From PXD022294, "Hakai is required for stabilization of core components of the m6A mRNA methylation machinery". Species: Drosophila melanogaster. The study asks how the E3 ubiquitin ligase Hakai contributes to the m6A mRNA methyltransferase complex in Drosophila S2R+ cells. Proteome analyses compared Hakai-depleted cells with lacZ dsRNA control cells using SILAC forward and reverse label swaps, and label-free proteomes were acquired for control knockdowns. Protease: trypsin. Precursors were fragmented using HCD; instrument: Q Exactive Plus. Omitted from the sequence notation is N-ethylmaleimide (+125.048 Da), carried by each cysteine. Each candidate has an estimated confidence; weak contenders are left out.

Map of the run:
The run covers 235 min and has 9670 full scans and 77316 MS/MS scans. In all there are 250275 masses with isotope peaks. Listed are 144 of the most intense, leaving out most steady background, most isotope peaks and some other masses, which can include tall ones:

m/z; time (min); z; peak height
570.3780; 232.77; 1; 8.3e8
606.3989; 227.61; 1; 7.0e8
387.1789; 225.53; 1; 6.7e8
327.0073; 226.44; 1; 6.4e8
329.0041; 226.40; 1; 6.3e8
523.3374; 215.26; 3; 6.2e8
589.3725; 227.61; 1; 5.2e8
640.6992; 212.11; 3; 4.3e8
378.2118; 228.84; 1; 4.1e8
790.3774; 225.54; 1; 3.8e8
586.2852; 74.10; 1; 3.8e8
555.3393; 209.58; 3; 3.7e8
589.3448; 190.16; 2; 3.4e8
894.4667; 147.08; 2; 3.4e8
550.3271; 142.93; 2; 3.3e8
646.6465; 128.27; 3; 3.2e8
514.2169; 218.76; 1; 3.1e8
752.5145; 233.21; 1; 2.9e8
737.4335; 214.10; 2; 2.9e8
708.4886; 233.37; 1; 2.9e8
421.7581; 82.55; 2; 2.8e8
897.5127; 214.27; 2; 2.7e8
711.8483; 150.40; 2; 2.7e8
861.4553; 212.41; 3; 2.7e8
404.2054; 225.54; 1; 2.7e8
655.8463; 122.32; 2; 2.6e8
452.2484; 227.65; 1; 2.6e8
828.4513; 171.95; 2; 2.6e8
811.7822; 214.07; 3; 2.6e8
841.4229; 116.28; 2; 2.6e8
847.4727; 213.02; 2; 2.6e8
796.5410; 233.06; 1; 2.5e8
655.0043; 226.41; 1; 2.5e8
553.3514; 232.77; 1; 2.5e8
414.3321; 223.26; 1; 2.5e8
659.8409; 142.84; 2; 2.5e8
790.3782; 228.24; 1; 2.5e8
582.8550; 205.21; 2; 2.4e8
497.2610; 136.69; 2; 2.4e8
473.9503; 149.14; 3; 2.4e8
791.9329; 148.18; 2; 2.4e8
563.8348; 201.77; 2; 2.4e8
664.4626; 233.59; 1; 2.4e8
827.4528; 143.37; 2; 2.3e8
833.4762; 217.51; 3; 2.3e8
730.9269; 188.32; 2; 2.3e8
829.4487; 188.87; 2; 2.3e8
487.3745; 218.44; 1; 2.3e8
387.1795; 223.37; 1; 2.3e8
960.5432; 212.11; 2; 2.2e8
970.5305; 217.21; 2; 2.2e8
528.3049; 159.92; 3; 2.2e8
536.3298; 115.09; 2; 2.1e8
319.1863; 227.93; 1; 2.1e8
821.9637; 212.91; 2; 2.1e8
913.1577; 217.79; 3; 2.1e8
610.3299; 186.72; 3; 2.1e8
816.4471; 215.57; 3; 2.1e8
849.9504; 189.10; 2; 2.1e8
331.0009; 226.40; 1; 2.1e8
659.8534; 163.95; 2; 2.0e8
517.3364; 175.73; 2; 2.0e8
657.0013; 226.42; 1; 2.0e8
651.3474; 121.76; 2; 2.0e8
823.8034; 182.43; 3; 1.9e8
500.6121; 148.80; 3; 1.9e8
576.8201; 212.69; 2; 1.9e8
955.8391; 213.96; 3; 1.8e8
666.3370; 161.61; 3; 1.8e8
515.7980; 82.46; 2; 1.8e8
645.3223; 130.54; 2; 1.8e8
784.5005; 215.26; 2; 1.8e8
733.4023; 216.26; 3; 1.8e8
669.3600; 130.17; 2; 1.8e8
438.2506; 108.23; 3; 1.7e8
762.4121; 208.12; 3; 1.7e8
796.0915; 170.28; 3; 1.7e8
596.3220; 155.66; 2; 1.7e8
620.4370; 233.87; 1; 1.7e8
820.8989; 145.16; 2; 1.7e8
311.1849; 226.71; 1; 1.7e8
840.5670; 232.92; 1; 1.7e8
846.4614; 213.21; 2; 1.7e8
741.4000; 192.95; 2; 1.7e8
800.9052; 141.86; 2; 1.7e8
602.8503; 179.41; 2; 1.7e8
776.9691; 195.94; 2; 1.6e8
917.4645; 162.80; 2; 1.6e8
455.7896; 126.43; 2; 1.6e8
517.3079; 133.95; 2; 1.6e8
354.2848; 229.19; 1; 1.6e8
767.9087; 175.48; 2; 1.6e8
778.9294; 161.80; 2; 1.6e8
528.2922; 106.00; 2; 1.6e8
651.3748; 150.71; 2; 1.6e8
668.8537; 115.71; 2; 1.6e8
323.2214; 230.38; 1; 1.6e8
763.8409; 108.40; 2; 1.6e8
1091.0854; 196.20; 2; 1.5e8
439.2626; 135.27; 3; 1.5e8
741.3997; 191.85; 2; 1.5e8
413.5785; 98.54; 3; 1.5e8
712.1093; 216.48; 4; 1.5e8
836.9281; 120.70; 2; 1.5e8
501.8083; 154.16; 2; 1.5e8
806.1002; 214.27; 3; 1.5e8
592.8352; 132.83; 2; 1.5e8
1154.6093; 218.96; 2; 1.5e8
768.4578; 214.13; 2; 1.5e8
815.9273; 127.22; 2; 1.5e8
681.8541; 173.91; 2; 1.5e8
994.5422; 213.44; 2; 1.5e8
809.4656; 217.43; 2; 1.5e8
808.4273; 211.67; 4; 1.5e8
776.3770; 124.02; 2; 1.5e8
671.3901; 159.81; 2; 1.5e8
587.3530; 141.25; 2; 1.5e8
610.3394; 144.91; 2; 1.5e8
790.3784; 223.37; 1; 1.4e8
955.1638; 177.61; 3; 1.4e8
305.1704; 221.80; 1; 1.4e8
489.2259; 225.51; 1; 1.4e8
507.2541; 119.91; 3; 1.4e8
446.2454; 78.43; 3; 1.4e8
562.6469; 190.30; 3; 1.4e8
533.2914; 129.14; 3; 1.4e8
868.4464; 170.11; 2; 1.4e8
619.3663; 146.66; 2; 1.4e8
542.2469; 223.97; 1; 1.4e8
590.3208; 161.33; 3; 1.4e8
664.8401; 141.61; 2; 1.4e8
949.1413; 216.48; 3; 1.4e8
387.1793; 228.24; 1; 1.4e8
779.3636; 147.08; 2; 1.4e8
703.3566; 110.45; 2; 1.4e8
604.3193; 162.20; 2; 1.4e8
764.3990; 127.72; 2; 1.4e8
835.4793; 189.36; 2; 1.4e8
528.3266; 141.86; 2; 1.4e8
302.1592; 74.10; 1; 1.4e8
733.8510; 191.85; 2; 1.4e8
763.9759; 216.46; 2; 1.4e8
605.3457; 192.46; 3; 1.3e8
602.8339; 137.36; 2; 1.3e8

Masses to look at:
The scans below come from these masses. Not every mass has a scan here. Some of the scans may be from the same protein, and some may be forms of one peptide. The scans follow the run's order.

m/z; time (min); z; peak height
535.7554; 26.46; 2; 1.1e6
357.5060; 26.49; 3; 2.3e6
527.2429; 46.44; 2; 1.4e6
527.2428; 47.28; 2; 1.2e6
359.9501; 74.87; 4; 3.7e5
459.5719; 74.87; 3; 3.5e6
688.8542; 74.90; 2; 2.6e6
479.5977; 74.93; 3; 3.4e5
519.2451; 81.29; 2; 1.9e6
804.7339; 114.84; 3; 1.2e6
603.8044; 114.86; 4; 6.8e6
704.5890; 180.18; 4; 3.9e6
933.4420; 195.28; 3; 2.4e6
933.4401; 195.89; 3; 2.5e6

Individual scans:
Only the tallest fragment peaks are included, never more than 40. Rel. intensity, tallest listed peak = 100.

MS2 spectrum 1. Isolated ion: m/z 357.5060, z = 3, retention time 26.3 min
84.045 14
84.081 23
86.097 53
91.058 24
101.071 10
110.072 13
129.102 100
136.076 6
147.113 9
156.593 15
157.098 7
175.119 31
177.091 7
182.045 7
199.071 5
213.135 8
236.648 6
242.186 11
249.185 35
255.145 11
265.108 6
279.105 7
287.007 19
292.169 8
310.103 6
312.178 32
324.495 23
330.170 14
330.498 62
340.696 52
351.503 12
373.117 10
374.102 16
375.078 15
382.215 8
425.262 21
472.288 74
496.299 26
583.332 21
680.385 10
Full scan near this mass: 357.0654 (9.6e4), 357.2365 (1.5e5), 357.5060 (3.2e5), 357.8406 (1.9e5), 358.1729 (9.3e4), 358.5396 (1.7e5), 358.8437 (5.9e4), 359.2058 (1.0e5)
Plausible peptides:
#1 QDM[+15.9949]PSALHR - 99%
From: Vinculin (Vinc, O46037)
Peaks accounted for: imm. L/I 86.10 | y6 2+ 340.70 | y2 312.18 | y1 175.12 | y4 496.30 | y5 583.33 | y3 425.26 | b3-NH3 374.10 | y2 2+ 156.59 | imm. Q-NH3 84.05 | imm. H 110.07 | precursor-H2O 3+ 351.50 | b3-H2O 373.12 | a1 101.07 | y6 680.39 | y5 2+ 292.17 | y3 2+ 213.14

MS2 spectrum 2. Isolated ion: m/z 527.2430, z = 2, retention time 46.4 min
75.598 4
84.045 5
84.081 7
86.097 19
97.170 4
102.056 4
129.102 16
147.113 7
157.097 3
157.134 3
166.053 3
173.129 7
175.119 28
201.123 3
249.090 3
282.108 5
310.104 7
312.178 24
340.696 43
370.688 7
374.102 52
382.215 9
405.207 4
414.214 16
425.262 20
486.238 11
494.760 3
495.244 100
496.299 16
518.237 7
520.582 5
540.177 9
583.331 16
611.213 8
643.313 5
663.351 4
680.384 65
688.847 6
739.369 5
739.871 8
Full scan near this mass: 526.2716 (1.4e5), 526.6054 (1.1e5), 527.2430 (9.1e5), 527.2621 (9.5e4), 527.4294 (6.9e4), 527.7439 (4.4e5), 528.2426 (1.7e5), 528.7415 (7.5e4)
Relative to scan 1, the neutral mass is about 17.02 Da lighter. The peaks in common include scan 1's y1, y2, y3, y4, y5, y6 and y6 2+.
Plausible peptides:
#1 [-17.0265]-QDM[+15.9949]PSALHR - 99%
From: Vinculin (Vinc, O46037)
Peaks accounted for: precursor-CH4SO 2+ 495.24 | y6 680.38 | b3 374.10 | y6 2+ 340.70 | y1 175.12 | y2 312.18 | y3 425.26 | imm. L/I 86.10 | y7 2+ 414.21 | y5 583.33 | y4 496.30 | y7-CH4SO 2+ 382.22 | b5-H2O 540.18 | b6-H2O 611.21 | precursor-H2O 2+ 518.24 | b3-CH4SO 310.10 | a1 84.05 | y7-H2O 2+ 405.21

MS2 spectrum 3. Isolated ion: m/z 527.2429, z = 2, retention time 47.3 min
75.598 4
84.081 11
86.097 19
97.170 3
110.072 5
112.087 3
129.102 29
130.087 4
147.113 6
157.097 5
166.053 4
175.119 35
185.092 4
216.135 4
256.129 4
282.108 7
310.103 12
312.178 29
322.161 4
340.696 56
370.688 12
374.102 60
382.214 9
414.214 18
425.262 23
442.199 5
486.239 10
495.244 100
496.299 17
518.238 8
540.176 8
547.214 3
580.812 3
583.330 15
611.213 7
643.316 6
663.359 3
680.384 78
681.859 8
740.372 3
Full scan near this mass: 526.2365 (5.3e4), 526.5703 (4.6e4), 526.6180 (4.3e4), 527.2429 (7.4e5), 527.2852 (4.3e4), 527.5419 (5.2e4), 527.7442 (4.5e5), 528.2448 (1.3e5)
Same precursor as scan 2. Shared peaks include scan 2's y1, y2, y3, y4, y5, y6, y6 2+ and y7 2+.
Plausible peptides:
#1 [-17.0265]-QDM[+15.9949]PSALHR - 99%
From: Vinculin (Vinc, O46037)
Peaks accounted for: precursor-CH4SO 2+ 495.24 | y6 680.38 | b3 374.10 | y6 2+ 340.70 | y1 175.12 | y2 312.18 | y3 425.26 | imm. L/I 86.10 | y7 2+ 414.21 | y4 496.30 | y5 583.33 | b3-CH4SO 310.10 | y7-CH4SO 2+ 382.21 | b5-H2O 540.18 | precursor-H2O 2+ 518.24 | b6-H2O 611.21 | imm. H 110.07 | int PS-CO 157.10 | int PS 185.09 | int PSA 256.13 | imm. R-NH3 112.09 | y6-NH3 663.36

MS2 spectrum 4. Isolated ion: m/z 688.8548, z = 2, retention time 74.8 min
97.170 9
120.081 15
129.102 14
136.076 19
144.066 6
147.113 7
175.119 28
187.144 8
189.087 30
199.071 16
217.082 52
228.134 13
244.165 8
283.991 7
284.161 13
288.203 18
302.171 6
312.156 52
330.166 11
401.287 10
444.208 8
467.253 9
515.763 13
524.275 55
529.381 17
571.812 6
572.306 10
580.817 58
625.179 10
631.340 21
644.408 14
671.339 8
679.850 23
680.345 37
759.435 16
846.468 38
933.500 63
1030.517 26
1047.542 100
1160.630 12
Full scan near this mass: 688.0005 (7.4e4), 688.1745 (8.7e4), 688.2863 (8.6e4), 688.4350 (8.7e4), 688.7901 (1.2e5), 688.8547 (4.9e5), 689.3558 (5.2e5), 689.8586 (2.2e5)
Plausible peptides:
#1 DTINSSDDKILR - 99%
From: Vinculin (Vinc, O46037)
Peaks accounted for: y9 1047.54 | y8 933.50 | y10 2+ 580.82 | y9 2+ 524.28 | b3-H2O 312.16 | b2 217.08 | y7 846.47 | precursor-NH3 2+ 680.35 | a2 189.09 | y1 175.12 | y9-NH3 1030.52 | precursor-H2O 2+ 679.85 | y11 2+ 631.34 | y2 288.20 | y4 529.38 | y6 759.44 | b2-H2O 199.07 | y5 644.41 | y9-NH3 2+ 515.76 | int IN 228.13 | y10 1160.63 | b3 330.17 | y3 401.29 | y10-NH3 2+ 572.31 | y8 2+ 467.25 | b4 444.21 | a3 302.17 | y10-H2O 2+ 571.81

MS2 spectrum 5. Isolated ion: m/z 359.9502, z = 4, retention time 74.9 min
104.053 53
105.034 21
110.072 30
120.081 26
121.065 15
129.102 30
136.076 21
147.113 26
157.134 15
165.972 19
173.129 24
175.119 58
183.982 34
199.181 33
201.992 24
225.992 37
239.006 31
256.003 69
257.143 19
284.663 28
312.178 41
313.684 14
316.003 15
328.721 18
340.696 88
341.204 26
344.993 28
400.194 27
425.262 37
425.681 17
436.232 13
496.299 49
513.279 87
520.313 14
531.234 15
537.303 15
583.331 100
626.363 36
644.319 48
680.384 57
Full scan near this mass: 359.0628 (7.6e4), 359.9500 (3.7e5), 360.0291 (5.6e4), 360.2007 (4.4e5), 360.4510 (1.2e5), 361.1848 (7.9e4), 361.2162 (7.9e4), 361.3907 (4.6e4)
Against scan 1, this peptide measures about 366.28 Da heavier. Recurring here: scan 1's y1, y2, y3, y4, y5, y6 and y6 2+.
Plausible peptides:
#1 ILRQDMPSALHR - 99%
From: Vinculin (Vinc, O46037)
Peaks accounted for: y5 583.33 | y6 2+ 340.70 | int LRQD 513.28 | y1 175.12 | y6 680.38 | imm. M 104.05 | y4 496.30 | y2 312.18 | y3 425.26 | b5 626.36 | a2 199.18 | imm. H 110.07 | int RQD 400.19 | int RQDM 531.23 | b5 2+ 313.68

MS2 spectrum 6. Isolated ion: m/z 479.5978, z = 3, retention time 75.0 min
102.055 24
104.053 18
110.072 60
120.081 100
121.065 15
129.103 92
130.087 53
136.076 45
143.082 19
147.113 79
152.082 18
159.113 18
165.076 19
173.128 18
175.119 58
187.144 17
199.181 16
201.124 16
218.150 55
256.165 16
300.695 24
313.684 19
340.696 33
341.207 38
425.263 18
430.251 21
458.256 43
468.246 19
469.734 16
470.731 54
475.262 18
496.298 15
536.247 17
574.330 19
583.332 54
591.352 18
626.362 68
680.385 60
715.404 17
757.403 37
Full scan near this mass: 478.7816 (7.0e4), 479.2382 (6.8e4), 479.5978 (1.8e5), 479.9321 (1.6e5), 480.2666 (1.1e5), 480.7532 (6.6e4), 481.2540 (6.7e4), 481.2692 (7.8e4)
Same neutral mass as scan 5, in a different charge state and at about the same time. The peaks in common include scan 5's b5, b5 2+, y1, y3, y4, y5, y6 and y6 2+.
Plausible peptides:
#1 ILRQDMPSALHR - 99%
From: Vinculin (Vinc, O46037)
Peaks accounted for: b5 626.36 | y6 680.39 | imm. H 110.07 | y1 175.12 | y5 583.33 | b6 757.40 | y6 2+ 340.70 | b5 2+ 313.68 | imm. M 104.05 | y3 425.26 | a2 199.18 | y4 496.30

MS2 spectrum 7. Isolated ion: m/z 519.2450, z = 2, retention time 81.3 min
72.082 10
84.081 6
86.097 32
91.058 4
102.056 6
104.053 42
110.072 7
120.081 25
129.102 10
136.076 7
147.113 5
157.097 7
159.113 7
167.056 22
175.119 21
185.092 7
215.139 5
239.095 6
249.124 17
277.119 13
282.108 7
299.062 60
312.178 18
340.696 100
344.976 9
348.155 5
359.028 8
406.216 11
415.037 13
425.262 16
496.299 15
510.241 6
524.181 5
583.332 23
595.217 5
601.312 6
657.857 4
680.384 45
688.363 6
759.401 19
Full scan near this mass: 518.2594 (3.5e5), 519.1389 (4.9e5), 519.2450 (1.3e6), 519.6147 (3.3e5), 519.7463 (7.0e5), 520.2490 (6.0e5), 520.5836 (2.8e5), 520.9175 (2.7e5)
Compared with scan 3, this peptide measures about 16.00 Da lighter. The peaks in common include scan 3's y1, y2, y3, y4, y5, y6 and y6 2+. Shifted by that mass, divided by the ion's charge: that scan's y7 2+ to 406.22.
Plausible peptides:
#1 [-17.0265]-QDMPSALHR - 99%
From: Vinculin (Vinc, O46037)
Peaks accounted for: y6 2+ 340.70 | y6 680.38 | imm. M 104.05 | imm. L/I 86.10 | y5 583.33 | y1 175.12 | y2 312.18 | y3 425.26 | y4 496.30 | y7 2+ 406.22 | int PS 185.09 | imm. H 110.07 | int PS-CO 157.10 | precursor-H2O 2+ 510.24 | b5-H2O 524.18 | b6-H2O 595.22

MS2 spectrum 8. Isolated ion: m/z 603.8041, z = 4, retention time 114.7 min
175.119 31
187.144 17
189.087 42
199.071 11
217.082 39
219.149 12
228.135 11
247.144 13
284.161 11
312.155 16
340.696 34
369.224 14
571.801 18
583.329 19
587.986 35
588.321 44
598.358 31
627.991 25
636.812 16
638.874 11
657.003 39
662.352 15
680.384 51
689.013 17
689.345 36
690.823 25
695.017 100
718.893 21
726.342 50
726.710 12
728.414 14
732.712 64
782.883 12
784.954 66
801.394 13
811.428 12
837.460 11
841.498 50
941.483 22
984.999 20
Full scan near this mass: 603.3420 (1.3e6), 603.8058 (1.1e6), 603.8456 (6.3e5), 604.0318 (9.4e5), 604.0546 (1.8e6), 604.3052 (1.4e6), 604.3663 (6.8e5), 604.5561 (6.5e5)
Relative to scan 5, the neutral mass is about 975.42 Da heavier. The peaks in common include that scan's y1, y5, y6 and y6 2+. Shifted by that mass, divided by the ion's charge: scan 5's b5 2+ to 801.39 (b14 2+ here).
Plausible peptides:
#1 DTINSSDDKILRQDMPSALHR - 99%
From: Vinculin (Vinc, O46037)
Peaks accounted for: y18 3+ 695.02 | y19 3+ 732.71 | y6 680.38 | a2 189.09 | y17 3+ 657.00 | b2 217.08 | y6 2+ 340.70 | y1 175.12 | y16 3+ 627.99 | y16 2+ 941.48 | y12 2+ 718.89 | y17 2+ 985.00 | y5 583.33 | b3-H2O 312.16 | y11 2+ 662.35 | b14 2+ 801.39 | y7 811.43 | int IN 228.14 | b2-H2O 199.07

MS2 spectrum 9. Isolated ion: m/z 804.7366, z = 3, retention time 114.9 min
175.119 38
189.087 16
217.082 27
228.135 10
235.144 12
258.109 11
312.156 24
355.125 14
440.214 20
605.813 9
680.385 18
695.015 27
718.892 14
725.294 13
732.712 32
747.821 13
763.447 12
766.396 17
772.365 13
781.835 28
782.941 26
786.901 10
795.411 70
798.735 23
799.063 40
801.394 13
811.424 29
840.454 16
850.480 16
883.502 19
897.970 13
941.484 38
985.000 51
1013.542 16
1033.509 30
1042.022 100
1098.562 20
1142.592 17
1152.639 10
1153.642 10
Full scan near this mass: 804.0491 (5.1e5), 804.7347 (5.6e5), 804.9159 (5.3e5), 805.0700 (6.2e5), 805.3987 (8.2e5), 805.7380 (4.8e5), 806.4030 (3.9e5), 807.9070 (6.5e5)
Same neutral mass as scan 8, in a different charge state and at about the same time. The peaks in common include scan 8's y1, y6, y7, y12 2+, y16 2+, y17 2+, y18 3+ and y19 3+.
Plausible peptides:
#1 DTINSSDDKILRQDMPSALHR - 99%
From: Vinculin (Vinc, O46037)
Peaks accounted for: y18 2+ 1042.02 | y17 2+ 985.00 | precursor-NH3 3+ 799.06 | y1 175.12 | y16 2+ 941.48 | y19 3+ 732.71 | y18-NH3 2+ 1033.51 | y7 811.42 | b2 217.08 | y18 3+ 695.02 | y13 2+ 782.94 | b3-H2O 312.16 | precursor-H2O 3+ 798.74 | y19 2+ 1098.56 | y6 680.39 | y20 3+ 766.40 | a2 189.09 | y14 2+ 840.45 | y12 2+ 718.89 | b14 2+ 801.39 | y15 2+ 897.97 | int IN 228.14 | y10 2+ 605.81

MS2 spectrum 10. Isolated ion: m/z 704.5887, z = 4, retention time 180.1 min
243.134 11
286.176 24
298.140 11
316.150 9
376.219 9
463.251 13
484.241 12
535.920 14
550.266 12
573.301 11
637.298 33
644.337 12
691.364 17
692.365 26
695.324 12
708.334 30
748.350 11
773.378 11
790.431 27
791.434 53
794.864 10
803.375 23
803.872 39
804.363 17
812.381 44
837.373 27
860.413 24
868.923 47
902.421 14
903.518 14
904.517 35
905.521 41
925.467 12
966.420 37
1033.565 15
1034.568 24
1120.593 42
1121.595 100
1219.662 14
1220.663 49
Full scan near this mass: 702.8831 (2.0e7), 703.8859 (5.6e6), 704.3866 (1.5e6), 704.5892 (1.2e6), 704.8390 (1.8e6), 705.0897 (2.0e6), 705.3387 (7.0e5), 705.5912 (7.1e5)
Plausible peptides:
#1 QDM[+15.9949]PSALHRVEGASQLLEEASDM[+15.9949]LR - 90%
From: Vinculin (Vinc, O46037)
Peaks accounted for: b16 2+ 868.92 | b15 2+ 812.38 | b15-NH3 2+ 803.87 | y8 966.42 | y5 637.30 | y6 708.33 | y7 837.37 | b16-NH3 2+ 860.41 | b15-H2O 2+ 803.38 | y8-CH4SO 902.42 | y6-CH4SO 644.34 | b17 2+ 925.47 | y4 550.27 | b14 2+ 748.35 | y5-CH4SO 573.30 | y7-CH4SO 773.38

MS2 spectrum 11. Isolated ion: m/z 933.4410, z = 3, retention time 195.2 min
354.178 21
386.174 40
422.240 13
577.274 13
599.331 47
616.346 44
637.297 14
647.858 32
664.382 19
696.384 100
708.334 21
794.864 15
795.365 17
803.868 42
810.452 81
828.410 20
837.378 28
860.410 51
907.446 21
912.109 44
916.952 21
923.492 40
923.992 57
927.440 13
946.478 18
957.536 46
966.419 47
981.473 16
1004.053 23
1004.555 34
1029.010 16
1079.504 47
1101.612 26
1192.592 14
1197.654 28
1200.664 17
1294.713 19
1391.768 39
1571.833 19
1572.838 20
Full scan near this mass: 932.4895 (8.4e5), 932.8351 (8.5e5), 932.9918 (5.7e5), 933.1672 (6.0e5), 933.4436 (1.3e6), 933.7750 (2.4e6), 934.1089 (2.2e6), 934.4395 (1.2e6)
Against scan 10, this peptide measures about 17.02 Da lighter. Recurring here: scan 10's y5, y6, y7 and y8. Shifted by that mass, divided by the ion's charge: scan 10's b15 2+ to 803.87, b16 2+ to 860.41, b17 2+ to 916.95.
Plausible peptides:
#1 [-17.0265]-QDM[+15.9949]PSALHRVEGASQLLEEASDM[+15.9949]LR - 90%
From: Vinculin (Vinc, O46037)
Peaks accounted for: b16 2+ 860.41 | y9 1079.50 | y8 966.42 | precursor-CH4SO 3+ 912.11 | b15 2+ 803.87 | y7 837.38 | y6 708.33 | b17 2+ 916.95 | b15-H2O 2+ isotope 795.37 | y18 2+ 1029.01 | b18 2+ 981.47 | b15-H2O 2+ 794.86 | y10 1192.59 | y5 637.30 | precursor-H2O 3+ 927.44

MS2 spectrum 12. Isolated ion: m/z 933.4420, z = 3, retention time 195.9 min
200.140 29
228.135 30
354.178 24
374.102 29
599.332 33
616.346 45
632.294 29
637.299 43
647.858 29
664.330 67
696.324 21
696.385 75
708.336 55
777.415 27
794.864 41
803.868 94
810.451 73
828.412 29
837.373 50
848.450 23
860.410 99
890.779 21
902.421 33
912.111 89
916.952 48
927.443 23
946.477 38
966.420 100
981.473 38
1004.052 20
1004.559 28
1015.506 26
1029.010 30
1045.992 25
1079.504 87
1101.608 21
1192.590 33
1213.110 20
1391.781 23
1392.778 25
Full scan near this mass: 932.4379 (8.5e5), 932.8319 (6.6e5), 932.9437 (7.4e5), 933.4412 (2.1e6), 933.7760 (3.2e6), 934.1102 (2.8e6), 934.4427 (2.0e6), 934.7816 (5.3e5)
The same precursor as scan 11. The peaks in common include scan 11's b18 2+, y5, y6, y7, y8, y9, y10 and y18 2+.
Plausible peptides:
#1 [-17.0265]-QDM[+15.9949]PSALHRVEGASQLLEEASDM[+15.9949]LR - 90%
From: Vinculin (Vinc, O46037)
Peaks accounted for: y8 966.42 | b16 2+ 860.41 | b15 2+ 803.87 | precursor-CH4SO 3+ 912.11 | y9 1079.50 | y6 708.34 | y7 837.37 | b17 2+ 916.95 | y5 637.30 | b15-H2O 2+ 794.86 | b18 2+ 981.47 | y8-CH4SO 902.42 | y10 1192.59 | y18 2+ 1029.01 | b3 374.10 | b11 2+ 632.29 | y9-CH4SO 1015.51 | b19 2+ 1045.99 | precursor-H2O 3+ 927.44 | b13 2+ 696.32 | y22 2+ 1213.11

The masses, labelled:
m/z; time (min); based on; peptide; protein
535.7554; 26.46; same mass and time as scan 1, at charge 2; QDM[+15.9949]PSALHR; Vinc
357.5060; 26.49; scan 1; QDM[+15.9949]PSALHR; Vinc
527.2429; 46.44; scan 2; [-17.0265]-QDM[+15.9949]PSALHR; Vinc
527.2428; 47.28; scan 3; [-17.0265]-QDM[+15.9949]PSALHR; Vinc
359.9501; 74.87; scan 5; ILRQDMPSALHR; Vinc
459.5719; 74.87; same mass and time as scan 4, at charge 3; DTINSSDDKILR; Vinc
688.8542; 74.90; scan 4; DTINSSDDKILR; Vinc
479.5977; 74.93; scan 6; ILRQDMPSALHR; Vinc
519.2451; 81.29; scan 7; [-17.0265]-QDMPSALHR; Vinc
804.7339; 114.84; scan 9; DTINSSDDKILRQDMPSALHR; Vinc
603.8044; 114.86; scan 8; DTINSSDDKILRQDMPSALHR; Vinc
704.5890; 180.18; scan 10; QDM[+15.9949]PSALHRVEGASQLLEEASDM[+15.9949]LR; Vinc
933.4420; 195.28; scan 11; [-17.0265]-QDM[+15.9949]PSALHRVEGASQLLEEASDM[+15.9949]LR; Vinc
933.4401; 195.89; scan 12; [-17.0265]-QDM[+15.9949]PSALHRVEGASQLLEEASDM[+15.9949]LR; Vinc

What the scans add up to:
- Scans 1, 2, 3, 4, 5, 6, 7, 8, 9, 10, 11 and 12: 5 peptides of Vinculin (Vinc, O46037). These scans cover residues 59-95 of its 961 residues.